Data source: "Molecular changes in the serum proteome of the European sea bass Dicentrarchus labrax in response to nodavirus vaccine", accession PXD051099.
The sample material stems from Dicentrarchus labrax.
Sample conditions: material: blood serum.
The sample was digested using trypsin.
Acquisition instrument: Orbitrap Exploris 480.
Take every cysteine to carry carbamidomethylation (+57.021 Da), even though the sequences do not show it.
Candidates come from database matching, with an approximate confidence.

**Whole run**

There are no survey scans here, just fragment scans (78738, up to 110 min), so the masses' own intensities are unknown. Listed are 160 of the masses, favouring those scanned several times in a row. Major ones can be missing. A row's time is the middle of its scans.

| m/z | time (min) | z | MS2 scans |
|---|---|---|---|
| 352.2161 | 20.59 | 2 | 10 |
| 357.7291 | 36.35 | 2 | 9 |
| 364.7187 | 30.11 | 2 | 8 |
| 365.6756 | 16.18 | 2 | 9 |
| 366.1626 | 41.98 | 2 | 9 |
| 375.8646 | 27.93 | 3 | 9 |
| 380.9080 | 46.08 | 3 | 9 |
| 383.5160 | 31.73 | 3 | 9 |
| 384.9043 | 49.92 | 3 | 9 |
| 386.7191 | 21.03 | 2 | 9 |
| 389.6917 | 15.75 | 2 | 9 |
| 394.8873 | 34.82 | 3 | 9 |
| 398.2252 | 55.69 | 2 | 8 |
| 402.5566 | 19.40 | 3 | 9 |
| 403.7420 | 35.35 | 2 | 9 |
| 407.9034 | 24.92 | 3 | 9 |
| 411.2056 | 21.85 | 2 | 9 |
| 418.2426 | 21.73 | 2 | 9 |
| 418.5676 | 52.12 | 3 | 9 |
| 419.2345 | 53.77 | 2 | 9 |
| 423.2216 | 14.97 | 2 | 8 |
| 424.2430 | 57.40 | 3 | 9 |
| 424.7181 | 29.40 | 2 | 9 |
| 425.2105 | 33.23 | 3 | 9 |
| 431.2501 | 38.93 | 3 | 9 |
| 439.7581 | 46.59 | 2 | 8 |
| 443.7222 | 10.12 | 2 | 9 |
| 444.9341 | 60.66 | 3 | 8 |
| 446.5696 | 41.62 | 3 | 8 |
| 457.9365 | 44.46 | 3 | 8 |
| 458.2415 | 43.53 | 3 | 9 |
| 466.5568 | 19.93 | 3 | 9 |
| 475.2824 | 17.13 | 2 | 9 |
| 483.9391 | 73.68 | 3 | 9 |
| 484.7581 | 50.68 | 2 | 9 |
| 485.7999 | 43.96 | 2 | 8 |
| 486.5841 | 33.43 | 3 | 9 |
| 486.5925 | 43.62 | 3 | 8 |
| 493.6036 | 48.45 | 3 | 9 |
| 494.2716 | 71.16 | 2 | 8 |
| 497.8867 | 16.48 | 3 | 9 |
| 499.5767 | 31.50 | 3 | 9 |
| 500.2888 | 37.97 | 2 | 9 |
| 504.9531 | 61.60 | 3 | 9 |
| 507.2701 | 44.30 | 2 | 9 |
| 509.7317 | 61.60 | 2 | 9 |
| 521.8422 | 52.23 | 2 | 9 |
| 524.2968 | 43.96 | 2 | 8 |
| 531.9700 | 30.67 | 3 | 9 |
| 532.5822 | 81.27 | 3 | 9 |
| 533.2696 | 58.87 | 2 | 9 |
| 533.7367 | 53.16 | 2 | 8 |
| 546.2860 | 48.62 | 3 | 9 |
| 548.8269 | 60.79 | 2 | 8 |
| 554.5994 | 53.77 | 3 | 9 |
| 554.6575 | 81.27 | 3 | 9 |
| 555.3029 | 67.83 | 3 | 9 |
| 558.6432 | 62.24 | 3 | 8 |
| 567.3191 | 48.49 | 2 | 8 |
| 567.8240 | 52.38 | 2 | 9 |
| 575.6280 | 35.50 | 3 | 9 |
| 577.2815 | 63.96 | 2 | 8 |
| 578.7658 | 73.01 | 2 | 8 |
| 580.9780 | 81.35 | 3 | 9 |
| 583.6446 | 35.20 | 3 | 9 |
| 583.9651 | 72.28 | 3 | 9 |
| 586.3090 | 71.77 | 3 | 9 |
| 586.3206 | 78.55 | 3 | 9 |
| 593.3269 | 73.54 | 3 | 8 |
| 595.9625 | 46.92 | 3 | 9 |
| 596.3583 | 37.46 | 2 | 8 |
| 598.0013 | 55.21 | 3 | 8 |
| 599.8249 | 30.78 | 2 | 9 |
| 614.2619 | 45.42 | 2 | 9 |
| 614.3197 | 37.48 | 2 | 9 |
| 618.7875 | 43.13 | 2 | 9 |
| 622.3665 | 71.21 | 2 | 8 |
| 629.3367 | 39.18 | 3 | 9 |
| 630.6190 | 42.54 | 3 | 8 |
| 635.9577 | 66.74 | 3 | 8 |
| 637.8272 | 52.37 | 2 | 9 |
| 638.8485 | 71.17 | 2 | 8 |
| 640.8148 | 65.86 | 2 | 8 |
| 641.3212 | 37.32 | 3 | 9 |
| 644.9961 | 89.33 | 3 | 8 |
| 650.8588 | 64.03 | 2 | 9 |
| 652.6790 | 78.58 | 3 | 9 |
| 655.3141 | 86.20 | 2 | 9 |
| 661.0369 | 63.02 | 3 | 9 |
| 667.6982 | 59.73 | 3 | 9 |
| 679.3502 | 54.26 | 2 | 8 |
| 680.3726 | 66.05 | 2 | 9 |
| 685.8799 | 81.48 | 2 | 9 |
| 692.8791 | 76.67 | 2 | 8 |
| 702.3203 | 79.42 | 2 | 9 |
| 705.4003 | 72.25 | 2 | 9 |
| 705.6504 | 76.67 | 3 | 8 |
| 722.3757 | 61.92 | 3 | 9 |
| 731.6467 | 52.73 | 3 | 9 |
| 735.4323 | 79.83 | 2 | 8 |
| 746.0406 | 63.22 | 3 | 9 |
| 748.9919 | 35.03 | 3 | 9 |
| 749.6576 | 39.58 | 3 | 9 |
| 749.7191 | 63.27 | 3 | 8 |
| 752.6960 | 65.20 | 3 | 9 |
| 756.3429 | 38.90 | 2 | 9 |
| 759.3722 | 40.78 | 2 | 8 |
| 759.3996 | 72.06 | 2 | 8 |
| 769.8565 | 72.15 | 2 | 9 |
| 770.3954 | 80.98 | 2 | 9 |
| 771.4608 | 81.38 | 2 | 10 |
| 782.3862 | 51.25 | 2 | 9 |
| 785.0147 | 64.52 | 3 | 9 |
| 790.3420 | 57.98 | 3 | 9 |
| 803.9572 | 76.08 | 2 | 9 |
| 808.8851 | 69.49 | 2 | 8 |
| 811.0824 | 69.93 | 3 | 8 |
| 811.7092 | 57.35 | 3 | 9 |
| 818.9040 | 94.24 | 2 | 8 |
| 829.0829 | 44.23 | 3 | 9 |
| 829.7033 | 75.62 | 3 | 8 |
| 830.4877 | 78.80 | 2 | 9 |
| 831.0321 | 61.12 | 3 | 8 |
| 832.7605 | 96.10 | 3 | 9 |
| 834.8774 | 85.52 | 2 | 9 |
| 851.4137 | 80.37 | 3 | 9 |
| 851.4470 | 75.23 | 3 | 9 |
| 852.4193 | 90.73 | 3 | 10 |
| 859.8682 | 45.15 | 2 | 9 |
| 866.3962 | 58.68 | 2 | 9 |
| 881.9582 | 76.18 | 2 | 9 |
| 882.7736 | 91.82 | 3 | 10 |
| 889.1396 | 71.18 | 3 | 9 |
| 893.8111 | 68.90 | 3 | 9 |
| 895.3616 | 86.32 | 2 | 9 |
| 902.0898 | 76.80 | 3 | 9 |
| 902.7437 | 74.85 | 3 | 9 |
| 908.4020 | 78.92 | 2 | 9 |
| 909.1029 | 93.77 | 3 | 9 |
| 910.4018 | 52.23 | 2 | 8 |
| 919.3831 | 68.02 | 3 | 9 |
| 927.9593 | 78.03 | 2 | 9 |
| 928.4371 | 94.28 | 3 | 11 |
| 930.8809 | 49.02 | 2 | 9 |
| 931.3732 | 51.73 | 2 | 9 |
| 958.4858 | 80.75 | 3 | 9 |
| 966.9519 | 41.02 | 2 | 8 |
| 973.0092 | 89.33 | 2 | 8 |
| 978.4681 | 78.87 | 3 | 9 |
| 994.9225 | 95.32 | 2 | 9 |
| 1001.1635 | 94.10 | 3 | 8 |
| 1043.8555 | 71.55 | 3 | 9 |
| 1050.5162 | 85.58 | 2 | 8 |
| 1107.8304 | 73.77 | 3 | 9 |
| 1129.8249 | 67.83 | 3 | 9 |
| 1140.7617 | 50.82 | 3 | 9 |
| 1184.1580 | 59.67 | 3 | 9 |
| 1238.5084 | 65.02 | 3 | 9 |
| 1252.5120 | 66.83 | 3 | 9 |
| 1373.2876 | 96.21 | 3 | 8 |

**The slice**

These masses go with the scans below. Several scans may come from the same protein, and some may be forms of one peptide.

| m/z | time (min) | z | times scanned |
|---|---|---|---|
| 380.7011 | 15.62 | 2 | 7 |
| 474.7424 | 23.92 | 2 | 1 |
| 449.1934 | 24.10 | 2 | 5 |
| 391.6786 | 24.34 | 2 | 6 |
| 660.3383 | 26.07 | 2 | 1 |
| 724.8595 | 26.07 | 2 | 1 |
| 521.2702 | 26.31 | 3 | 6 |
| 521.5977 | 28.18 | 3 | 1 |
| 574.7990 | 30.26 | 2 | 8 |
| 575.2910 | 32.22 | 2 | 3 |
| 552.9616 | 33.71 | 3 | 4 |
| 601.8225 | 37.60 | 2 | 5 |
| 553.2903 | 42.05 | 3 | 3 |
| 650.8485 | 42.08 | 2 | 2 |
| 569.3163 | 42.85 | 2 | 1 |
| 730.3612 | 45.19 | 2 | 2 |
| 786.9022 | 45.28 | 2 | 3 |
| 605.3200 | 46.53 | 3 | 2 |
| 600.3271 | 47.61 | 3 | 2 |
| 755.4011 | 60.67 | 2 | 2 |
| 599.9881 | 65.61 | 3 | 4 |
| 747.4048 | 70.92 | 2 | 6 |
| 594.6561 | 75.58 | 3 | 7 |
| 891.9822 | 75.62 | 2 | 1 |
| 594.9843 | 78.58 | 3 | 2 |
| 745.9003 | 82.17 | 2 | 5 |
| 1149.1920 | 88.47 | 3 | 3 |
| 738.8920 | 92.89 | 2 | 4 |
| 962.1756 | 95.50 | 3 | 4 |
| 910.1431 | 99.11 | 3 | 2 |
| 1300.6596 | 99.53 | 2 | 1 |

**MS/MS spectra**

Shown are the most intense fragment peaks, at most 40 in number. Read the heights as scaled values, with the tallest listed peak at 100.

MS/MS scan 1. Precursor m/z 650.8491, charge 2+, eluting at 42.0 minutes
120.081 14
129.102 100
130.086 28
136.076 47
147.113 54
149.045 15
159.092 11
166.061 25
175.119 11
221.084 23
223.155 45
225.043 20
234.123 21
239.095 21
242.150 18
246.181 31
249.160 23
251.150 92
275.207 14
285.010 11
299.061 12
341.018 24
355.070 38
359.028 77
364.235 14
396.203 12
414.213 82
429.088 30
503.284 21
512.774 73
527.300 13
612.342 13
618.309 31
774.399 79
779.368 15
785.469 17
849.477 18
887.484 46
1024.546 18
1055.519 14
What each peak is:
  147.113 y1 +K
  246.181 y2 +V
  503.284 y5 +GAE
  618.309 y6 +D
  774.399 y8 +GV
  887.484 y9 +I
  1024.546 y10 +H
  512.774 y10++
  414.213 b3 +YIH
  527.300 b4 +I
  1055.519 b10
  129.102 y1-H2O
  130.086 y1-NH3
  396.203 b3-H2O
  249.160 a2
  223.155 internal IH-CO
  251.150 internal IH
  364.235 internal IHI
  136.076 imm. Y
Best hit: YIHIGVDGAEVK
Confidence in the match: high, 99%
From: Complement C3 (LOC127354389, A0A8C4HN87)

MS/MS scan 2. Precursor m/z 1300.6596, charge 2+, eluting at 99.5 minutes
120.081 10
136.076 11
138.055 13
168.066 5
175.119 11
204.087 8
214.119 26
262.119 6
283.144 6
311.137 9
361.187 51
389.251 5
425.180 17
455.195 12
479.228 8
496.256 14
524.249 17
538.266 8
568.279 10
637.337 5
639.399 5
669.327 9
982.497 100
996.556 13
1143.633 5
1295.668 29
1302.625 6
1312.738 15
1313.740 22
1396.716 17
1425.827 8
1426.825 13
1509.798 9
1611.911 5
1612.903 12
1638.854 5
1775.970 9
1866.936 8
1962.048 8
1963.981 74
What each peak is:
  175.119 y1 +R
  996.556 y8
  1295.668 y11 +PSD
  1396.716 y12 +T
  1509.798 y13 +I
  1638.854 y14 +E
  1866.936 y16 +PM
  1963.981 y17 +P
  982.497 y17++
  214.119 b2 +VN
  361.187 b3 +F
  524.249 b4 +Y
  637.337 b5 +I
  496.256 a4
  262.119 internal NF
  283.144 internal FY-CO
  311.137 internal FY
  425.180 internal NFY
  455.195 internal PPME
  538.266 internal NFYI
  568.279 internal PPMEI
  669.327 internal PPMEIT
  120.081 imm. F
  136.076 imm. Y
Best hit: VNFYIPPMEITPSDMTYLILSR
Confidence in the match: high, 99%
From: Complement C3 (LOC127354389, A0A8C4HN87)

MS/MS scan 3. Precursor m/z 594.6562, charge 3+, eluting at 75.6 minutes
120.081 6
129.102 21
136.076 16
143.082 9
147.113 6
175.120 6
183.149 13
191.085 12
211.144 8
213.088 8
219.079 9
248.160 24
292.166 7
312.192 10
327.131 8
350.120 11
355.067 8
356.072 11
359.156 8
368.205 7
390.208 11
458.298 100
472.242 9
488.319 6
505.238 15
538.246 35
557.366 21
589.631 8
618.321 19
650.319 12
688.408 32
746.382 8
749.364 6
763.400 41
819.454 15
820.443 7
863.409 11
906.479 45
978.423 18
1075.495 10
What each peak is:
  147.113 y1 +K
  248.160 y2 +T
  458.298 y4 +PI
  557.366 y5 +V
  688.408 y6 +M
  819.454 y7 +M
  906.479 y8 +S
  292.166 b2 +YK
  650.319 b5 +TEQ
  763.400 b6 +L
  129.102 y1-H2O
  183.149 internal PI-CO
  191.085 internal SM-CO
  211.144 internal PI
  219.079 internal SM
  312.192 internal PIT
  350.120 internal SMM
  359.156 internal TEQ
  472.242 internal TEQL
  136.076 imm. Y
Best hit: YKTEQLISMMVPITK
Confidence in the match: high, 99%
From: Complement C3 (LOC127354389, A0A8C4HN87)

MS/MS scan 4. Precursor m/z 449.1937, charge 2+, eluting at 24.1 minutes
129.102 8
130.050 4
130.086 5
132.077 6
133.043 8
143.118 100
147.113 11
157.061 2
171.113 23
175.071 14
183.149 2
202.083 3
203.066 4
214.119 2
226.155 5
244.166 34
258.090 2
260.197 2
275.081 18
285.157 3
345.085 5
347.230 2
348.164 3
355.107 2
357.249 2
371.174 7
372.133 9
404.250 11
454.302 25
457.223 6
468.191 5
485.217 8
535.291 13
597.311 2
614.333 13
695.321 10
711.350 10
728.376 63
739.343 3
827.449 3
What each peak is:
  147.113 y1 +K
  260.197 y2 +L
  347.230 y3 +S
  404.250 y4 +G
  535.291 y5 +M
  695.321 y6 +C
  348.164 y6++
  203.066 b2 +DS
  129.102 y1-H2O
  130.086 y1-NH3
  345.085 b3-H2O
  175.071 a2
  133.043 imm. C(cam)
Best hit: DSCMGSLK
Confidence in the match: high, 99%
From: Complement C3 (LOC127354389, A0A8C4HN87)
Likely interfering peptide: AVNCPLPK, charge 2, m/z 449.74; its peaks: b2 171.113, y2 244.166, b3 285.157, y3 357.249, y4 454.302, y5 614.333, y6 728.376, y7 827.449

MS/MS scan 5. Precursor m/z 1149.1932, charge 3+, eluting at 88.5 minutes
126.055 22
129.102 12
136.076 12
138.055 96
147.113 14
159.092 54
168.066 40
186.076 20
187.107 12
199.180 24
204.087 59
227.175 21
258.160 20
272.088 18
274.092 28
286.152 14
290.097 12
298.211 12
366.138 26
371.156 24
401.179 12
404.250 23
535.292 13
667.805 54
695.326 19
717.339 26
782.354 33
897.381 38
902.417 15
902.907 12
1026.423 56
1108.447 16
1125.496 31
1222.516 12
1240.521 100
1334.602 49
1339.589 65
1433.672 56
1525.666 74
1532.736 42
Compared with scan 4, this peptide measures about 2548.18 Da heavier. Recurring here: scan 4's y1, y4, y5 and y6.
What each peak is:
  147.113 y1 +K
  404.250 y4 +GSL
  535.292 y5 +M
  695.326 y6 +C
  782.354 y7 +S
  897.381 y8 +D
  1026.423 y9 +E
  1125.496 y10 +V
  1240.521 y11 +D
  1339.589 y12 +V
  1525.666 y13 +W
  227.175 b2 +IL
  298.211 b3 +A
  1334.602 b11
  667.805 b11++
  1433.672 b12 +V
  717.339 b12++
  1532.736 b13 +V
  129.102 y1-H2O
  1222.516 y11-H2O
  902.417 b16-H2O++
  902.907 b16-NH3++
  199.180 a2
  187.107 internal VS
  272.088 internal SDS-H2O
  290.097 internal SDS
  401.179 internal WVD
  136.076 imm. Y
  159.092 imm. W
Best hit: ILAYYHTNDNEVVSDSVWVDVEDSCMGSLK
Confidence in the match: high, 99%
From: Complement C3 (LOC127354389, A0A8C4HN87)

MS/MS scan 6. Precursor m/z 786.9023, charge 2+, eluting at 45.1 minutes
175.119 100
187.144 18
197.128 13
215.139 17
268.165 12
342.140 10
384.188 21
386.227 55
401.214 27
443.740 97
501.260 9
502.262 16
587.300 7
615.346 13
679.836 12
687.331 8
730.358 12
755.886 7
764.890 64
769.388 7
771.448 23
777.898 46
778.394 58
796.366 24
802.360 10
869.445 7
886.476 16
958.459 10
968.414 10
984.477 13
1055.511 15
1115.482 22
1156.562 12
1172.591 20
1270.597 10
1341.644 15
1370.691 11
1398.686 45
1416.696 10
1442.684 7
What each peak is:
  175.119 y1 +R
  401.214 y3 +PE
  502.262 y4 +T
  615.346 y5 +I
  771.448 y6 +R
  886.476 y7 +D
  443.740 y7++
  587.300 y10++ +TAD
  679.836 y12++ +AN
  730.358 y13++ +T
  215.139 b2 +IT
  687.331 b7
  802.360 b8 +D
  958.459 b9 +R
  1172.591 b11 +IT
  1398.686 b13 +PE
  384.188 y3-NH3
  869.445 y7-NH3
  984.477 y8-NH3
  1055.511 y9-NH3
  1156.562 y10-NH3
  1270.597 y11-NH3
  1341.644 y12-NH3
  1442.684 y13-NH3
  197.128 b2-H2O
  268.165 b3-H2O
  187.144 a2
  1370.691 a13
  777.898 precursor-H2O++
  778.394 precursor-NH3++
Best hit: ITANTADDRITPER
Confidence in the match: high, 99%
From: Complement C3 (LOC127354389, A0A8C4HN87)

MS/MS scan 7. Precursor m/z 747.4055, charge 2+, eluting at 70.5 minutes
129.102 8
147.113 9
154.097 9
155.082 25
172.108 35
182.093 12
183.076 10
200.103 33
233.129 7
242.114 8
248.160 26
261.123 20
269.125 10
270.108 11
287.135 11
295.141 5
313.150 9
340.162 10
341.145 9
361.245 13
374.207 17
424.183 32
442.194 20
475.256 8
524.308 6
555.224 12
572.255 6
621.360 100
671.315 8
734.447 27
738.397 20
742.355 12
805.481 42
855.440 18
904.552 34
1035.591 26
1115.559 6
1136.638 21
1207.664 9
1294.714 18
What each peak is:
  147.113 y1 +K
  248.160 y2 +T
  361.245 y3 +I
  524.308 y4 +Y
  621.360 y5 +P
  734.447 y6 +L
  805.481 y7 +A
  904.552 y8 +V
  1035.591 y9 +M
  1136.638 y10 +T
  1294.714 y12 +SA
  200.103 b2 +QA
  287.135 b3 +S
  129.102 y1-H2O
  182.093 b2-H2O
  183.076 b2-NH3
  269.125 b3-H2O
  270.108 b3-NH3
  340.162 b4-H2O
  341.145 b4-NH3
  442.194 b5-NH3
  572.255 b6-H2O
  671.315 b7-H2O
  742.355 b8-H2O
  855.440 b9-H2O
  1115.559 b11-H2O
  172.108 a2
  738.397 precursor-H2O++
  233.129 internal PY-CO
  261.123 internal PY
  374.207 internal LPY
  475.256 internal PYIT
Best hit: QASATMVALPYITK
Confidence in the match: high, 99%
From: Complement C3 (LOC127354389, A0A8C4HN87)

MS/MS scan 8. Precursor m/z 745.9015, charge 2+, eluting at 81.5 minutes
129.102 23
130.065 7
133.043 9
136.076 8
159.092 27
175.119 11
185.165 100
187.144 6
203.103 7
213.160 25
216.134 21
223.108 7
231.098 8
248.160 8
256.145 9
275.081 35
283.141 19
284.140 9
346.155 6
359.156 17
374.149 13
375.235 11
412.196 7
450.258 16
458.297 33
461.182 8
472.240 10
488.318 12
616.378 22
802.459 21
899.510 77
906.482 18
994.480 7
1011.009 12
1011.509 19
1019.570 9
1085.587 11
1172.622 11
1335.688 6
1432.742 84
Against scan 3, the neutral mass is about 291.16 Da lighter. Shared peaks include that scan's y2, y4 and y8. Moved by the same mass: scan 3's b5 to 359.156 (b3 here), b6 to 472.240 (b4 here).
What each peak is:
  248.160 y2 +TK
  458.297 y4 +PI
  906.482 y8
  1019.570 y9 +I
  231.098 b2 +TE
  359.156 b3 +Q
  472.240 b4 +L
  129.102 y1-H2O
  203.103 a2
Best hit: TEQLISMMVPITK
Confidence in the match: fairly high, 90%
From: Complement C3 (LOC127354389, A0A8C4HN87)
Likely interfering peptide: IVGGCVSKPYSWPWQISLR, charge 3, m/z 745.06; its peaks: y1 175.119, b2 213.160, y3 375.235, y4 488.318, y5 616.378, y6 802.459, y7 899.510, y8 1085.587, y9 1172.622, y10 1335.688, y11 1432.742

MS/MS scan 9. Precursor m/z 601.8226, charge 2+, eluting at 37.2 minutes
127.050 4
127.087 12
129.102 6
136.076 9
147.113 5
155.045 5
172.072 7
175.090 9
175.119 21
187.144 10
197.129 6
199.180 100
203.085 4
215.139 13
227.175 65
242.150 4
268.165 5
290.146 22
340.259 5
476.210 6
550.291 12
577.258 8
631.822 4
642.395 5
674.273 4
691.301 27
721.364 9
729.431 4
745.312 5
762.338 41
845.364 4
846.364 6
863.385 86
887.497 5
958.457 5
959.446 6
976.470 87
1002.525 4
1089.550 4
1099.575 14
What each peak is:
  175.119 y1 +R
  290.146 y2 +D
  476.210 y4 +AD
  577.258 y5 +T
  691.301 y6 +N
  762.338 y7 +A
  863.385 y8 +T
  976.470 y9 +I
  1089.550 y10 +I
  227.175 b2 +LI
  340.259 b3 +I
  674.273 y6-NH3
  745.312 y7-NH3
  846.364 y8-NH3
  958.457 y9-H2O
  959.446 y9-NH3
  199.180 a2
  187.144 internal IT-CO
  197.129 internal IT-H2O
  215.139 internal IT
Best hit: LIITANTADDR
Confidence in the match: high, 99%
From: Complement C3 (LOC127354389, A0A8C4HN87)
Likely interfering peptide: GNEGALYPDGTSPELKR, charge 3, m/z 601.97; its peaks: b2 172.072, y5 642.395, y8 887.497, y9 1002.525, y10 1099.575

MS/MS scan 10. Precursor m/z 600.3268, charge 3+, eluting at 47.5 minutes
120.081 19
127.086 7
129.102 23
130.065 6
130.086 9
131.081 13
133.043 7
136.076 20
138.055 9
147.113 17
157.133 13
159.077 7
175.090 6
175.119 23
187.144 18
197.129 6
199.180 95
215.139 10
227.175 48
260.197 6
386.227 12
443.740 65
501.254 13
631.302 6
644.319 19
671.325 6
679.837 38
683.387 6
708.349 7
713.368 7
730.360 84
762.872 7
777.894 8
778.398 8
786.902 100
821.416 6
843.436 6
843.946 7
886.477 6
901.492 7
Relative to scan 6, this peptide measures about 226.17 Da heavier. Shared peaks include that scan's y1, y7, y7++, y12++ and y13++.
What each peak is:
  175.119 y1 +R
  386.227 y6++
  886.477 y7 +D
  443.740 y7++
  501.254 y8++ +D
  644.319 y11++ +NTA
  679.837 y12++ +A
  730.360 y13++ +T
  786.902 y14++ +I
  843.436 y15++ +I
  227.175 b2 +LI
  671.325 y12-NH3++
  777.894 y14-H2O++
  199.180 a2
  187.144 internal IT-CO
  197.129 internal IT-H2O
  215.139 internal IT
  778.398 y14-H2O++ iso1
Best hit: LIITANTADDRITPER
Confidence in the match: high, 99%
From: Complement C3 (LOC127354389, A0A8C4HN87)

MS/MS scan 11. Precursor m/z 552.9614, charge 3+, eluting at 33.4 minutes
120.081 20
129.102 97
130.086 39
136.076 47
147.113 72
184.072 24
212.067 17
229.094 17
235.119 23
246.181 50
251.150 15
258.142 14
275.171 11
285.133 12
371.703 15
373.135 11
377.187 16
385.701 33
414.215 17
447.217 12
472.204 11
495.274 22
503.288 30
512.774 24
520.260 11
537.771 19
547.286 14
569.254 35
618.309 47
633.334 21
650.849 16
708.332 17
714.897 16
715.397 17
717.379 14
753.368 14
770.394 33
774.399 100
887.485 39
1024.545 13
Compared with scan 1, the neutral mass is about 356.18 Da heavier. The peaks in common include that scan's y1, y2, y5, y6, y8, y9, y10 and y10++. Moved by the same mass: scan 1's b3 to 770.394 (b6 here).
What each peak is:
  147.113 y1 +K
  246.181 y2 +V
  503.288 y5 +GAE
  618.309 y6 +D
  717.379 y7 +V
  774.399 y8 +G
  887.485 y9 +I
  1024.545 y10 +H
  512.774 y10++
  650.849 y12++ +YI
  714.897 y13++ +K
  229.094 b2 +NN
  633.334 b5 +KYI
  770.394 b6 +H
  385.701 b6++
  129.102 y1-H2O
  130.086 y1-NH3
  212.067 b2-NH3
  753.368 b6-NH3
  377.187 b6-NH3++
  547.286 precursor-NH3+++
  251.150 internal IH
  373.135 internal DGAE
  414.215 internal YIH
  136.076 imm. Y
  715.397 y13++ iso1
Best hit: NNKYIHIGVDGAEVK
Confidence in the match: high, 99%
From: Complement C3 (LOC127354389, A0A8C4HN87)

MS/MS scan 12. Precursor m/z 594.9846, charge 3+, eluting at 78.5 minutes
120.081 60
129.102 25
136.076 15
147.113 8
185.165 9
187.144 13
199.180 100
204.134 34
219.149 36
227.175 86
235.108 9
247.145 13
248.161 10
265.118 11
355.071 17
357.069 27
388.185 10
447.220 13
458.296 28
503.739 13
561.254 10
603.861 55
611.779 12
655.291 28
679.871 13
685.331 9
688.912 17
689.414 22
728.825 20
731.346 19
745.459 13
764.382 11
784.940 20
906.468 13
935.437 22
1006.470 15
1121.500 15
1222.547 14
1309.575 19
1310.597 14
Compared with scan 3, this peptide measures about 0.99 Da heavier. Shared peaks include scan 3's y1, y2 and y4. Shifted by that mass: scan 3's b6 to 764.382.
What each peak is:
  147.113 y1 +K
  248.161 y2 +T
  458.296 y4 +PI
  764.382 b6
  129.102 y1-H2O
  136.076 imm. Y
Best hit: YKTEQ(+0.98)LISMMVPITK
Confidence in the match: fairly high, 85%
From: Complement C3 (LOC127354389, A0A8C4HN87)

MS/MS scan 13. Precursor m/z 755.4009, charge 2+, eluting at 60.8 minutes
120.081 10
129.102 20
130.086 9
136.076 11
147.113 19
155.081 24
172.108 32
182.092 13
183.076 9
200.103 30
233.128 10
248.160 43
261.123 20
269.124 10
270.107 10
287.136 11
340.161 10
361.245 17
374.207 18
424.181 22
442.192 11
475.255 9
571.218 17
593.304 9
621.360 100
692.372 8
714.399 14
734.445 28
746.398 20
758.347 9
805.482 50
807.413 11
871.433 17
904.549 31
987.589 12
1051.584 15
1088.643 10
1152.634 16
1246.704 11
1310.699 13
Against scan 7, the neutral mass is about 15.99 Da heavier. The peaks in common include scan 7's b3, y1, y2, y3, y5, y6, y7 and y8. Moved by the same mass: that scan's y9 to 1051.584, y10 to 1152.634, y12 to 1310.699.
What each peak is:
  147.113 y1 +K
  248.160 y2 +T
  361.245 y3 +I
  621.360 y5 +PY
  734.445 y6 +L
  805.482 y7 +A
  904.549 y8 +V
  1051.584 y9 +M(+15.99)
  1152.634 y10 +T
  1310.699 y12 +SA
  200.103 b2 +QA
  287.136 b3 +S
  129.102 y1-H2O
  130.086 y1-NH3
  987.589 y9-CH4SO
  1246.704 y12-CH4SO
  182.092 b2-H2O
  183.076 b2-NH3
  269.124 b3-H2O
  270.107 b3-NH3
  340.161 b4-H2O
  442.192 b5-NH3
  758.347 b8-H2O
  871.433 b9-H2O
  172.108 a2
  746.398 precursor-H2O++
  233.128 internal PY-CO
  261.123 internal PY
  374.207 internal LPY
  475.255 internal PYIT
  136.076 imm. Y
Best hit: QASATM(+15.99)VALPYITK
Confidence in the match: high, 99%
From: Complement C3 (LOC127354389, A0A8C4HN87)

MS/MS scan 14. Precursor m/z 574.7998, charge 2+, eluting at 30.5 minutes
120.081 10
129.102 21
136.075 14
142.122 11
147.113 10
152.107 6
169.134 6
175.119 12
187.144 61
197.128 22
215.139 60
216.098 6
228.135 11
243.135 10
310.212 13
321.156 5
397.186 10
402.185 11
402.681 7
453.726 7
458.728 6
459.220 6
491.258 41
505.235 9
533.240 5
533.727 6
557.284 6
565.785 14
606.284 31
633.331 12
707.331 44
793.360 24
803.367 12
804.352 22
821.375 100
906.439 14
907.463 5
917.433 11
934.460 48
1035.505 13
What each peak is:
  175.119 y1 +R
  491.258 y5
  606.284 y6 +D
  707.331 y7 +T
  821.375 y8 +N
  934.460 y9 +I
  1035.505 y10 +T
  215.139 b2 +LT
  803.367 y8-H2O
  804.352 y8-NH3
  402.185 y8-H2O++
  402.681 y8-NH3++
  917.433 y9-NH3
  458.728 y9-H2O++
  459.220 y9-NH3++
  197.128 b2-H2O
  310.212 b3-H2O
  187.144 a2
  216.098 internal NT
  228.135 internal IN
Best hit: LTINTDGTTGR
Confidence in the match: high, 99%
From: Complement C3 (LOC127354389, A0A8C4HN87)

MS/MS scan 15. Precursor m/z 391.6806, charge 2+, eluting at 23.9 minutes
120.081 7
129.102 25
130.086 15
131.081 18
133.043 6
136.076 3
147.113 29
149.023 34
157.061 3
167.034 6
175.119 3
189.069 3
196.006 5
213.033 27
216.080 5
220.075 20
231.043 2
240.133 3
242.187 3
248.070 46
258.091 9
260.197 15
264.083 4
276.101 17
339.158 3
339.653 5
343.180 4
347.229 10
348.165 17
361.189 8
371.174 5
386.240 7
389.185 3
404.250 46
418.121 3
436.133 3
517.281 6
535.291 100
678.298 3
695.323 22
Relative to scan 4, this peptide measures about 115.03 Da lighter. Shared peaks include scan 4's y1, y2, y3, y4, y5, y6 and y6++.
What each peak is:
  147.113 y1 +K
  260.197 y2 +L
  347.229 y3 +S
  404.250 y4 +G
  535.291 y5 +M
  695.323 y6 +C
  348.165 y6++
  248.070 b2 +SC
  436.133 b4 +MG
  129.102 y1-H2O
  130.086 y1-NH3
  242.187 y2-H2O
  386.240 y4-H2O
  517.281 y5-H2O
  678.298 y6-NH3
  339.158 y6-H2O++
  339.653 y6-NH3++
  418.121 b4-H2O
  220.075 a2
  189.069 internal MG
  258.091 internal MGS-H2O
  276.101 internal MGS
  389.185 internal MGSL
  133.043 imm. C(cam)
Best hit: SCMGSLK
Confidence in the match: high, 99%
From: Complement C3 (LOC127354389, A0A8C4HN87)

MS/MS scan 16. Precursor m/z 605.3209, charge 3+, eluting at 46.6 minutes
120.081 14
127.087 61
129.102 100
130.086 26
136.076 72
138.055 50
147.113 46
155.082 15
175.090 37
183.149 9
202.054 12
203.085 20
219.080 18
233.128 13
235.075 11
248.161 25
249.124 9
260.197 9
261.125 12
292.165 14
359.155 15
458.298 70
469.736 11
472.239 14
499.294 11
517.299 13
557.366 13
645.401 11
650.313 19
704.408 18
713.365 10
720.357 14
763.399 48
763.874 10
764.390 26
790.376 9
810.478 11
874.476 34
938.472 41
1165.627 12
Against scan 3, this peptide measures about 31.99 Da heavier. The peaks in common include scan 3's b2, b5, b6, y1, y2, y4 and y5. Shifted by that mass: that scan's y8 to 938.472.
What each peak is:
  147.113 y1 +K
  248.161 y2 +T
  458.298 y4 +PI
  557.366 y5 +V
  704.408 y6 +M(+15.99)
  938.472 y8 +SM(+15.99)
  469.736 y8++
  292.165 b2 +YK
  650.313 b5 +TEQ
  763.399 b6 +L
  129.102 y1-H2O
  130.086 y1-NH3
  874.476 y8-CH4SO
  235.075 internal SM(+15.99)
  359.155 internal TEQ
  472.239 internal TEQL
  136.076 imm. Y
Best hit: YKTEQLISM(+15.99)M(+15.99)VPITK
Confidence in the match: high, 99%
From: Complement C3 (LOC127354389, A0A8C4HN87)

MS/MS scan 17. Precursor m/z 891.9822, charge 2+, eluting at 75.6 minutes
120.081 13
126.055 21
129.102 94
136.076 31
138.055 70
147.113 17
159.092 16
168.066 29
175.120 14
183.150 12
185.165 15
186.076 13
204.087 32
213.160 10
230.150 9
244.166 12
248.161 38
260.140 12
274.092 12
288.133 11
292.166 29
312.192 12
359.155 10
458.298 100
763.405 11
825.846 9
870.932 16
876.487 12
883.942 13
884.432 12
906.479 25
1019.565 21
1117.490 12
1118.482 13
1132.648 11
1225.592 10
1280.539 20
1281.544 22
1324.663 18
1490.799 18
What each peak is:
  147.113 y1 +K
  248.161 y2 +T
  458.298 y4 +PI
  906.479 y8
  1019.565 y9 +I
  1132.648 y10 +L
  1490.799 y13 +TEQ
  292.166 b2 +YK
  763.405 b6
  876.487 b7 +I
  1225.592 b10 +SMM
  1324.663 b11 +V
  129.102 y1-H2O
  230.150 y2-H2O
  312.192 internal PIT
  359.155 internal TEQ
  136.076 imm. Y
Best hit: YKTEQLISMMVPITK selected as M+1
Confidence in the match: high, 99%
From: Complement C3 (LOC127354389, A0A8C4HN87)

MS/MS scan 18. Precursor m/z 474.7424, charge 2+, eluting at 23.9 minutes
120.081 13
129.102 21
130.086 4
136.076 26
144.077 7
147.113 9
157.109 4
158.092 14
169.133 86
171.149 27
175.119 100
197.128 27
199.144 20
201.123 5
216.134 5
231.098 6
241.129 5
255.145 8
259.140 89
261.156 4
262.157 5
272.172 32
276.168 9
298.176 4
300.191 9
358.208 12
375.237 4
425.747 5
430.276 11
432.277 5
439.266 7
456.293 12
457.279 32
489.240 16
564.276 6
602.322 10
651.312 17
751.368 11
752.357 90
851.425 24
What each peak is:
  175.119 y1 +R
  272.172 y2 +P
  564.276 y4 +YE
  651.312 y5 +S
  752.357 y6 +T
  851.425 y7 +V
  197.128 b2 +PV
  298.176 b3 +T
  157.109 y1-H2O
  158.092 y1-NH3
  255.145 y2-NH3
  169.133 a2
  201.123 internal VT
  136.076 imm. Y
Best hit: PVTSYEPR
Confidence in the match: high, 99%
From: Complement C3 (LOC127354389, A0A8C4HN87)

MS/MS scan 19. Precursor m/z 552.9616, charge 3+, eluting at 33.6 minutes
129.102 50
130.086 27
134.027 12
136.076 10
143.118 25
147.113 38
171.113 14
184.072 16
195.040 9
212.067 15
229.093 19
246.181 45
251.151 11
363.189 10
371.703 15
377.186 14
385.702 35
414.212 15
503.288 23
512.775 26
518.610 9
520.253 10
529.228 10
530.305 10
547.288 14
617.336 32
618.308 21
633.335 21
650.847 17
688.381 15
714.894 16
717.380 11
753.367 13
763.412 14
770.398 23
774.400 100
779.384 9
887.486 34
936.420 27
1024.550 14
The same precursor as scan 11 and at about the same time. Recurring here: that scan's y6, y7, y8, y9, y10, y10++, y12++ and y13++.
What each peak is:
  147.113 y1 +K
  246.181 y2 +V
  503.288 y5 +GAE
  618.308 y6 +D
  717.380 y7 +V
  774.400 y8 +G
  887.486 y9 +I
  1024.550 y10 +H
  512.775 y10++
  650.847 y12++ +YI
  714.894 y13++ +K
  229.093 b2 +NN
  520.253 b4 +KY
  633.335 b5 +I
  770.398 b6 +H
  385.702 b6++
  129.102 y1-H2O
  130.086 y1-NH3
  763.412 y14-NH3++
  212.067 b2-NH3
  753.367 b6-NH3
  377.186 b6-NH3++
  547.288 precursor-NH3+++
  143.118 internal IG-CO
  171.113 internal IG
  251.151 internal IH
  414.212 internal YIH
  136.076 imm. Y
Best hit: NNKYIHIGVDGAEVK
Confidence in the match: high, 99%
From: Complement C3 (LOC127354389, A0A8C4HN87)

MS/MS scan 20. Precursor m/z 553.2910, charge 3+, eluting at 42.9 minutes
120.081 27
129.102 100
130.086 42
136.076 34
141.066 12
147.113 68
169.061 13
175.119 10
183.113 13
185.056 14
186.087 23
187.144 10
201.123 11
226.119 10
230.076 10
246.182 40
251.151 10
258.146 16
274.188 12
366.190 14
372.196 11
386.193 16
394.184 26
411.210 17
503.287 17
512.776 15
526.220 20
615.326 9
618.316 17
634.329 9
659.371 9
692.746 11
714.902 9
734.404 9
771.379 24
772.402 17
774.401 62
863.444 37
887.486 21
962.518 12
Compared with scan 19, this peptide measures about 0.99 Da heavier. Shared peaks include scan 19's y1, y2, y5, y6, y8, y9, y10++ and y13++. Shifted by that mass, divided by the ion's charge: that scan's b2 to 230.076, b5 to 634.329, b6 to 771.379, b6++ to 386.193.
What each peak is:
  147.113 y1 +K
  246.182 y2 +V
  503.287 y5 +GAE
  618.316 y6 +D
  774.401 y8 +GV
  887.486 y9 +I
  512.776 y10++ +H
  714.902 y13++ +KYI
  772.402 y14++ +N(+0.98)
  230.076 b2 +NN(+0.98)
  634.329 b5 +KYI
  771.379 b6 +H
  386.193 b6++
  129.102 y1-H2O
  130.086 y1-NH3
  251.151 internal IH
  136.076 imm. Y
Best hit: NN(+0.98)KYIHIGVDGAEVK
Confidence in the match: medium, 65%
Next best: N(+0.98)NKYIHIGVDGAEVK (very low, 35%)
The doubt is over which residue is modified.
From: Complement C3 (LOC127354389, A0A8C4HN87)

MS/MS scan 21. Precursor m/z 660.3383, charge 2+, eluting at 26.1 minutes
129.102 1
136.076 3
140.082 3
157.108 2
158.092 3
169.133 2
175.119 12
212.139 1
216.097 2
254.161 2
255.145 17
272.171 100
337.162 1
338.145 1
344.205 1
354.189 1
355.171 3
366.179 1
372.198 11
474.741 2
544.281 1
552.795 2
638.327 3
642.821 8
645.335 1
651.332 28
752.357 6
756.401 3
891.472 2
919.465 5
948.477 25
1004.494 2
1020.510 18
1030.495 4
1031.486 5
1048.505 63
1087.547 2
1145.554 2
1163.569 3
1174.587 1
Relative to scan 18, this peptide measures about 371.19 Da heavier. The peaks in common include that scan's y1, y2 and y6.
What each peak is:
  175.119 y1 +R
  272.171 y2 +P
  752.357 y6
  948.477 y8 +PV
  474.741 y8++
  552.795 y9++ +R
  216.097 b2 +QS
  372.198 b3 +R
  756.401 b7
  919.465 b8 +Y
  1048.505 b9 +E
  1145.554 b10 +P
  157.108 y1-H2O
  158.092 y1-NH3
  254.161 y2-H2O
  255.145 y2-NH3
  1087.547 y9-NH3
  544.281 y9-NH3++
  1174.587 y10-NH3
  354.189 b3-H2O
  355.171 b3-NH3
  1030.495 b9-H2O
  1031.486 b9-NH3
  344.205 a3
  891.472 a8
  1020.510 a9
  651.332 precursor-H2O++
  136.076 imm. Y
Best hit: QSRPVTSYEPR
Confidence in the match: high, 99%
From: Complement C3 (LOC127354389, A0A8C4HN87)

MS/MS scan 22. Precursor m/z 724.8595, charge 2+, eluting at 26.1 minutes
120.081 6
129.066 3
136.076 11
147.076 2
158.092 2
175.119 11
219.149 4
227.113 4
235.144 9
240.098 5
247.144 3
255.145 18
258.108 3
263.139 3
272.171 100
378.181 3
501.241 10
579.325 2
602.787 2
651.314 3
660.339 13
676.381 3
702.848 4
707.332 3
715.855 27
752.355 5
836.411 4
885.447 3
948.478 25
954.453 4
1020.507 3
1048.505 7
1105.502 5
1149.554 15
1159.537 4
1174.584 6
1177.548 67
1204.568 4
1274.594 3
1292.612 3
Relative to scan 21, the neutral mass is about 129.04 Da heavier. Shared peaks include scan 21's y1, y2, y6 and y8. Moved by the same mass: that scan's b3 to 501.241 (b4 here), b7 to 885.447 (b8 here), b8 to 1048.505 (b9 here), b9 to 1177.548 (b10 here), b10 to 1274.594 (b11 here).
What each peak is:
  175.119 y1 +R
  272.171 y2 +P
  651.314 y5 +SYE
  752.355 y6 +T
  948.478 y8 +PV
  660.339 y11++ +QSR
  258.108 b2 +EQ
  501.241 b4 +SR
  885.447 b8
  1048.505 b9 +Y
  1177.548 b10 +E
  1274.594 b11 +P
  158.092 y1-NH3
  255.145 y2-NH3
  1174.584 y10-NH3
  240.098 b2-H2O
  1159.537 b10-H2O
  1020.507 a9
  1149.554 a10
  715.855 precursor-H2O++
  136.076 imm. Y
Best hit: EQSRPVTSYEPR
Confidence in the match: high, 99%
From: Complement C3 (LOC127354389, A0A8C4HN87)

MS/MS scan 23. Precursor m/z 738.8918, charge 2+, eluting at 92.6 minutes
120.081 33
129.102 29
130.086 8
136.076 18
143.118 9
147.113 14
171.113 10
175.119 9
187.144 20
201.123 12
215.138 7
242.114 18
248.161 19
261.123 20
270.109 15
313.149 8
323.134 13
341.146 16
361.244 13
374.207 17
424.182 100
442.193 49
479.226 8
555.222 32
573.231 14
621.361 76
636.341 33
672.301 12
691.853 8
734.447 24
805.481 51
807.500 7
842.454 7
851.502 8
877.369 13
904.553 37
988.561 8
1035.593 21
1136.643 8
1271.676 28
Compared with scan 7, this peptide measures about 17.03 Da lighter. Shared peaks include scan 7's y2, y3, y5, y6, y7, y8, y9 and y10. Shifted by that mass: scan 7's b3 to 270.109.
What each peak is:
  147.113 y1 +K
  248.161 y2 +T
  361.244 y3 +I
  621.361 y5 +PY
  734.447 y6 +L
  805.481 y7 +A
  904.553 y8 +V
  1035.593 y9 +M
  1136.643 y10 +T
  270.109 b3 +(-17.03)-QAS
  341.146 b4 +A
  442.193 b5 +T
  573.231 b6 +M
  672.301 b7 +V
  129.102 y1-H2O
  130.086 y1-NH3
  323.134 b4-H2O
  424.182 b5-H2O
  555.222 b6-H2O
  242.114 a3
  313.149 a4
  143.118 internal VA-CO
  171.113 internal VA
  187.144 internal IT-CO
  215.138 internal IT
  261.123 internal PY
  374.207 internal LPY
  136.076 imm. Y
Best hit: (-17.03)-QASATMVALPYITK
Confidence in the match: high, 99%
From: Complement C3 (LOC127354389, A0A8C4HN87)

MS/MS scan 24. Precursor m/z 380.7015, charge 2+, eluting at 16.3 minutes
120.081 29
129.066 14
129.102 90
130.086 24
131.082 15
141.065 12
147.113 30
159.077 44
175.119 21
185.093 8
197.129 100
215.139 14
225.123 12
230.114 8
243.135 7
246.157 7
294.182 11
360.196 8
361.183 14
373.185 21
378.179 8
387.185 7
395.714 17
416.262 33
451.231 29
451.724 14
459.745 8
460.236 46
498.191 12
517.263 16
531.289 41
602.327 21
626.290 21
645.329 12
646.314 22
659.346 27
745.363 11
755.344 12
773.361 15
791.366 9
What each peak is:
  175.119 y1 +R
  246.157 y2 +A
  416.262 y4 +GI
  531.289 y5 +N(+0.98)
  602.327 y6 +A
  659.346 y7 +G
  159.077 b2 +TG
  230.114 b3 +A
  141.065 b2-H2O
  131.082 a2
Best hit: TGAN(+0.98)GIAR
Confidence in the match: high, 99%
From: Complement C3 (LOC127354389, A0A8C4HN87)

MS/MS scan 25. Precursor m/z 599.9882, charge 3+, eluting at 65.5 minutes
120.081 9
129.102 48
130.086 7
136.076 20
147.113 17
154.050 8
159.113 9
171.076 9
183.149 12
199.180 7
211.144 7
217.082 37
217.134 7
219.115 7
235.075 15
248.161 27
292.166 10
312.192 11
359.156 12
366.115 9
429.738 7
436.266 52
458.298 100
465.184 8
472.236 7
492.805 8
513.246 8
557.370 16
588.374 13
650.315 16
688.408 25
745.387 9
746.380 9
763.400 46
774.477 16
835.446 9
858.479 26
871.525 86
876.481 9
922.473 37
Against scan 16, this peptide measures about 16.00 Da lighter. Recurring here: scan 16's b2, b5, b6, y1, y2, y4 and y5. Moved by the same mass: that scan's y6 to 688.408, y8 to 922.473.
What each peak is:
  147.113 y1 +K
  248.161 y2 +T
  458.298 y4 +PI
  557.370 y5 +V
  688.408 y6 +M
  835.446 y7 +M(+15.99)
  922.473 y8 +S
  292.166 b2 +YK
  650.315 b5 +TEQ
  763.400 b6 +L
  876.481 b7 +I
  129.102 y1-H2O
  130.086 y1-NH3
  745.387 b6-H2O
  858.479 b7-H2O
  429.738 b7-H2O++
  183.149 internal PI-CO
  211.144 internal PI
  235.075 internal SM(+15.99)
  312.192 internal PIT
  359.156 internal TEQ
  366.115 internal SM(+15.99)M
  465.184 internal SM(+15.99)MV
  136.076 imm. Y
Best hit: YKTEQLISM(+15.99)MVPITK
Confidence in the match: fairly high, 95%
From: Complement C3 (LOC127354389, A0A8C4HN87)

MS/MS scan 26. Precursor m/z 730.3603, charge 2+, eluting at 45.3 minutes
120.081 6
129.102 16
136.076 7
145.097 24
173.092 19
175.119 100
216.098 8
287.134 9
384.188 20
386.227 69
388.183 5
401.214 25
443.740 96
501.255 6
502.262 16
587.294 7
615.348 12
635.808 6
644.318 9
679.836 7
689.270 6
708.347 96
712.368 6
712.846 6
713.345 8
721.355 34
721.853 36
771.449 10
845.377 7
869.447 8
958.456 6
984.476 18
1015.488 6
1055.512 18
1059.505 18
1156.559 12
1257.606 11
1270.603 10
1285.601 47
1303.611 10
Compared with scan 6, the neutral mass is about 113.08 Da lighter. Recurring here: scan 6's y1, y3, y4, y5, y6, y7++, y10++ and y12++. Shifted by that mass: that scan's b8 to 689.270 (b7 here), b9 to 845.377 (b8 here), b11 to 1059.505 (b10 here), b13 to 1285.601 (b12 here).
What each peak is:
  175.119 y1 +R
  401.214 y3 +PE
  502.262 y4 +T
  615.348 y5 +I
  771.449 y6 +R
  386.227 y6++
  443.740 y7++ +D
  501.255 y8++ +D
  587.294 y10++ +TA
  644.318 y11++ +N
  679.836 y12++ +A
  173.092 b2 +TA
  287.134 b3 +N
  388.183 b4 +T
  689.270 b7 +ADD
  845.377 b8 +R
  958.456 b9 +I
  1059.505 b10 +T
  1156.559 b11 +P
  1285.601 b12 +E
  384.188 y3-NH3
  869.447 y7-NH3
  984.476 y8-NH3
  1055.512 y9-NH3
  1270.603 y11-NH3
  635.808 y11-NH3++
  145.097 a2
  1257.606 a12
  721.355 precursor-H2O++
  721.853 precursor-NH3++
  216.098 internal NT
Best hit: TANTADDRITPER
Confidence in the match: high, 99%
From: Complement C3 (LOC127354389, A0A8C4HN87)

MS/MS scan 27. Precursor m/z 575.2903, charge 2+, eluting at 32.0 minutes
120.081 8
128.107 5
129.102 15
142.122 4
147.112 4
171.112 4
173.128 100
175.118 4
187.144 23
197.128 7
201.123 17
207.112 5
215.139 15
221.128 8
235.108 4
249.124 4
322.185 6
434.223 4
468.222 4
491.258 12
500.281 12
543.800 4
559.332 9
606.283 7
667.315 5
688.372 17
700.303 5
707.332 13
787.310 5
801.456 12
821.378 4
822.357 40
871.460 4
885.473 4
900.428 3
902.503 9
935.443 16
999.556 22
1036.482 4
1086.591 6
Against scan 14, this peptide measures about 0.98 Da heavier. Recurring here: that scan's b2, y1, y5, y6 and y7. Moved by the same mass: scan 14's y8 to 822.357, y9 to 935.443, y10 to 1036.482.
What each peak is:
  175.118 y1 +R
  491.258 y5
  606.283 y6 +D
  707.332 y7 +T
  822.357 y8 +N(+0.98)
  935.443 y9 +I
  468.222 y9++
  1036.482 y10 +T
  215.139 b2 +LT
  197.128 b2-H2O
  900.428 b9-H2O
  187.144 a2
Best hit: LTIN(+0.98)TDGTTGR
Confidence in the match: high, 99%
From: Complement C3 (LOC127354389, A0A8C4HN87)

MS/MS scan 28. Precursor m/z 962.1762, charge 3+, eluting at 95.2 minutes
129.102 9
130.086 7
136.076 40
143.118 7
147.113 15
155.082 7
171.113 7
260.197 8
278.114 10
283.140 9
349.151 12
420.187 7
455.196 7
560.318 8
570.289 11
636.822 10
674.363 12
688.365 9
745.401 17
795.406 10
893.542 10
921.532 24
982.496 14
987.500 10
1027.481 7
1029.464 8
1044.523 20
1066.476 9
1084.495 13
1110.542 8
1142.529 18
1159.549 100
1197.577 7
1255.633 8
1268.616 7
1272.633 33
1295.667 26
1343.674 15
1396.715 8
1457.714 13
Against scan 2, the neutral mass is about 284.20 Da heavier. Recurring here: scan 2's y11, y12 and y17++. Moved by the same mass: scan 2's b5 to 921.532 (b7 here).
What each peak is:
  1295.667 y11
  1396.715 y12 +T
  982.496 y17++
  921.532 b7
  688.365 b11++
  893.542 a7
  455.196 internal PPME
  136.076 imm. Y
Best hit: RKVNFYIPPMEITPSDMTYLILSR
Confidence in the match: low, 60%
From: Complement C3 (LOC127354389, A0A8C4HN87), if the peptide is right

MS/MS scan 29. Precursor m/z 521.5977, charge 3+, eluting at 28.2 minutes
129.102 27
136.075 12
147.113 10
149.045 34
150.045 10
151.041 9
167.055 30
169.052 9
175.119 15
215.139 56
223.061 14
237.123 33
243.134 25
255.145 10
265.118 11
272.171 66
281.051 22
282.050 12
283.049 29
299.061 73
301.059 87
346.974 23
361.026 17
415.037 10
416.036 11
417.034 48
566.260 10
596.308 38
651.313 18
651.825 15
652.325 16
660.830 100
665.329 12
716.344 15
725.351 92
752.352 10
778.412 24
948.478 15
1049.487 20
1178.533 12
Against scan 22, the neutral mass is about 114.07 Da heavier. Shared peaks include that scan's y1, y2, y5, y6 and y8.
What each peak is:
  175.119 y1 +R
  272.171 y2 +P
  651.313 y5 +SYE
  752.352 y6 +T
  948.478 y8 +PV
  596.308 y10++ +SR
  660.830 y11++ +Q(+0.98)
  725.351 y12++ +E
  243.134 b2 +LE
  255.145 y2-NH3
  651.825 y11-H2O++
  716.344 y12-H2O++
  215.139 a2
  136.075 imm. Y
  652.325 y11-H2O++ iso1
Best hit: LEQ(+0.98)SRPVTSYEPR
Confidence in the match: high, 99%
From: Complement C3 (LOC127354389, A0A8C4HN87)

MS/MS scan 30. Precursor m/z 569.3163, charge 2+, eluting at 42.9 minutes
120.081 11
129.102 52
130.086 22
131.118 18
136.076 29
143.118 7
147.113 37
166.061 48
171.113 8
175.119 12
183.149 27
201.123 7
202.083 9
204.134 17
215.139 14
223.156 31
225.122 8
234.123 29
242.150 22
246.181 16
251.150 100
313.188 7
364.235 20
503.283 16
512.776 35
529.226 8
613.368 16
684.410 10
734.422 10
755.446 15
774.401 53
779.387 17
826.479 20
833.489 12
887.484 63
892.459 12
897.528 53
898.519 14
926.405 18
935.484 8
Against scan 1, the neutral mass is about 163.07 Da lighter. Recurring here: scan 1's y1, y2, y5, y8, y9 and y10++. Moved by the same mass: that scan's b3 to 251.150 (b2 here), b4 to 364.235 (b3 here), b10 to 892.459 (b9 here).
What each peak is:
  147.113 y1 +K
  246.181 y2 +V
  503.283 y5 +GAE
  774.401 y8 +GVD
  887.484 y9 +I
  512.776 y10++ +H
  251.150 b2 +IH
  364.235 b3 +I
  892.459 b9
  129.102 y1-H2O
  130.086 y1-NH3
  223.156 a2
  143.118 internal IG-CO
  171.113 internal IG
Best hit: IHIGVDGAEVK
Confidence in the match: high, 99%
From: Complement C3 (LOC127354389, A0A8C4HN87)

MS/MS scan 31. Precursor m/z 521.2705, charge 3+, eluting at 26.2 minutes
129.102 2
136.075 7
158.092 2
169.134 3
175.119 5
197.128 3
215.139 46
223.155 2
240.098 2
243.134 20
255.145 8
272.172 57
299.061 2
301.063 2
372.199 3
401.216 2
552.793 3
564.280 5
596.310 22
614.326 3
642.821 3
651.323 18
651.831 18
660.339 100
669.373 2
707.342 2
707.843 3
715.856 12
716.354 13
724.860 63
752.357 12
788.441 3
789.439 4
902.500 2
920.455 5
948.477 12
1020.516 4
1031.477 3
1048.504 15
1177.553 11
Relative to scan 29, the neutral mass is about 0.98 Da lighter. Shared peaks include that scan's b2, y1, y2, y6, y8 and y10++. Moved by the same mass, divided by the ion's charge: scan 29's y11++ to 660.339, y12++ to 724.860.
What each peak is:
  175.119 y1 +R
  272.172 y2 +P
  401.216 y3 +E
  564.280 y4 +Y
  752.357 y6 +TS
  948.477 y8 +PV
  552.793 y9++ +R
  596.310 y10++ +S
  660.339 y11++ +Q
  724.860 y12++ +E
  243.134 b2 +LE
  614.326 b5 +QSR
  158.092 y1-NH3
  255.145 y2-NH3
  651.831 y11-NH3++
  715.856 y12-H2O++
  215.139 a2
  169.134 internal PV-CO
  197.128 internal PV
  372.199 internal QSR
  136.075 imm. Y
  716.354 y12-H2O++ iso1
Best hit: LEQSRPVTSYEPR
Confidence in the match: high, 99%
From: Complement C3 (LOC127354389, A0A8C4HN87)

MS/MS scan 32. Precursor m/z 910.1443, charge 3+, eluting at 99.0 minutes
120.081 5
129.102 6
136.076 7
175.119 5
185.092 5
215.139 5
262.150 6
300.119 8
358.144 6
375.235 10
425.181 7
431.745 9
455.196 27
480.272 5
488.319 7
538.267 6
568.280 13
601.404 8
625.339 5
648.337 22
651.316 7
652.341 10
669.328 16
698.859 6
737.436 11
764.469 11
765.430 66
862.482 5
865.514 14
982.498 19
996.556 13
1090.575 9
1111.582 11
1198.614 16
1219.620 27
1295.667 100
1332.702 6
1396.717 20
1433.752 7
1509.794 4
Against scan 2, this peptide measures about 128.11 Da heavier. Shared peaks include that scan's y1, y8, y11, y12, y13 and y17++. Shifted by that mass: that scan's b4 to 652.341 (b5 here), b5 to 765.430 (b6 here).
What each peak is:
  175.119 y1 +R
  262.150 y2 +S
  375.235 y3 +L
  488.319 y4 +I
  601.404 y5 +L
  764.469 y6 +Y
  865.514 y7 +T
  996.556 y8 +M
  1111.582 y9 +D
  1198.614 y10 +S
  1295.667 y11 +P
  648.337 y11++
  1396.717 y12 +T
  698.859 y12++
  1509.794 y13 +I
  982.498 y17++
  652.341 b5
  765.430 b6 +I
  862.482 b7 +P
  431.745 b7++
  480.272 b8++ +P
  1090.575 b9 +M
  1219.620 b10 +E
  1332.702 b11 +I
  1433.752 b12 +T
  737.436 a6
  185.092 internal PS
  215.139 internal IT
  300.119 internal PSD
  358.144 internal PME
  425.181 internal NFY
  455.196 internal PPME
  538.267 internal NFYI
  568.280 internal PPMEI
  669.328 internal PPMEIT
  120.081 imm. F
  136.076 imm. Y
Best hit: KVNFYIPPMEITPSDMTYLILSR
Confidence in the match: high, 99%
From: Complement C3 (LOC127354389, A0A8C4HN87)

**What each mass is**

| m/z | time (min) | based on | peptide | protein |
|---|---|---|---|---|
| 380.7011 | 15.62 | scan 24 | TGAN(+0.98)GIAR | Complement C3 (A0A8C4HN87) |
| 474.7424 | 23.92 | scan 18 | PVTSYEPR | Complement C3 (A0A8C4HN87) |
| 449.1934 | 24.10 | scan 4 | DSCMGSLK | Complement C3 (A0A8C4HN87) |
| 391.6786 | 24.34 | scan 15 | SCMGSLK | Complement C3 (A0A8C4HN87) |
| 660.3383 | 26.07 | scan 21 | QSRPVTSYEPR | Complement C3 (A0A8C4HN87) |
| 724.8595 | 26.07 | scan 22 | EQSRPVTSYEPR | Complement C3 (A0A8C4HN87) |
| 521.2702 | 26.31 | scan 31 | LEQSRPVTSYEPR | Complement C3 (A0A8C4HN87) |
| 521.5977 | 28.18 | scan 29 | LEQ(+0.98)SRPVTSYEPR | Complement C3 (A0A8C4HN87) |
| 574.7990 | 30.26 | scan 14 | LTINTDGTTGR | Complement C3 (A0A8C4HN87) |
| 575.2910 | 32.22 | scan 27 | LTIN(+0.98)TDGTTGR | Complement C3 (A0A8C4HN87) |
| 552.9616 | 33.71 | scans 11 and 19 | NNKYIHIGVDGAEVK | Complement C3 (A0A8C4HN87) |
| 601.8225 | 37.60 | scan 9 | LIITANTADDR | Complement C3 (A0A8C4HN87) |
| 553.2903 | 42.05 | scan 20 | NN(+0.98)KYIHIGVDGAEVK (site uncertain) | Complement C3 (A0A8C4HN87) |
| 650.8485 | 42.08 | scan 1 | YIHIGVDGAEVK | Complement C3 (A0A8C4HN87) |
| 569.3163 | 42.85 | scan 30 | IHIGVDGAEVK | Complement C3 (A0A8C4HN87) |
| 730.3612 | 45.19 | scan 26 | TANTADDRITPER | Complement C3 (A0A8C4HN87) |
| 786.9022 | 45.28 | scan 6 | ITANTADDRITPER | Complement C3 (A0A8C4HN87) |
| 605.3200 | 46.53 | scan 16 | YKTEQLISM(+15.99)M(+15.99)VPITK | Complement C3 (A0A8C4HN87) |
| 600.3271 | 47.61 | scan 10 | LIITANTADDRITPER | Complement C3 (A0A8C4HN87) |
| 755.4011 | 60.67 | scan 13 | QASATM(+15.99)VALPYITK | Complement C3 (A0A8C4HN87) |
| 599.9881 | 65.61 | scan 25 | YKTEQLISM(+15.99)MVPITK | Complement C3 (A0A8C4HN87) |
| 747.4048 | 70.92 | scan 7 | QASATMVALPYITK | Complement C3 (A0A8C4HN87) |
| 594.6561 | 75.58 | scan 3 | YKTEQLISMMVPITK | Complement C3 (A0A8C4HN87) |
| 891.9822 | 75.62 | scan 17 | YKTEQLISMMVPITK selected as M+1 | Complement C3 (A0A8C4HN87) |
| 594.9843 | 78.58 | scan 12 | YKTEQ(+0.98)LISMMVPITK | Complement C3 (A0A8C4HN87) |
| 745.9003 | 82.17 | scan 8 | TEQLISMMVPITK | Complement C3 (A0A8C4HN87) |
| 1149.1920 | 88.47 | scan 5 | ILAYYHTNDNEVVSDSVWVDVEDSCMGSLK | Complement C3 (A0A8C4HN87) |
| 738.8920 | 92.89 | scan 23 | (-17.03)-QASATMVALPYITK | Complement C3 (A0A8C4HN87) |
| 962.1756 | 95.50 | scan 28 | RKVNFYIPPMEITPSDMTYLILSR (uncertain) | Complement C3 (A0A8C4HN87), if the peptide is right |
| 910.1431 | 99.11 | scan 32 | KVNFYIPPMEITPSDMTYLILSR | Complement C3 (A0A8C4HN87) |
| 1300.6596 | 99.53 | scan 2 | VNFYIPPMEITPSDMTYLILSR | Complement C3 (A0A8C4HN87) |

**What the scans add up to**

- Scans 1, 2, 3, 4, 5, 6, 7, 8, 9, 10, 11, 12, 13, 14, 15, 16, 17, 18, 19, 20, 21, 22, 23, 24, 25, 26, 27, 29, 30, 31 and 32: 21 peptides of Complement C3 (LOC127354389, A0A8C4HN87). These scans cover residues 401-464, 470-492, 501-515 and 523-565 of its 1641 residues. Scan 28 may belong here too.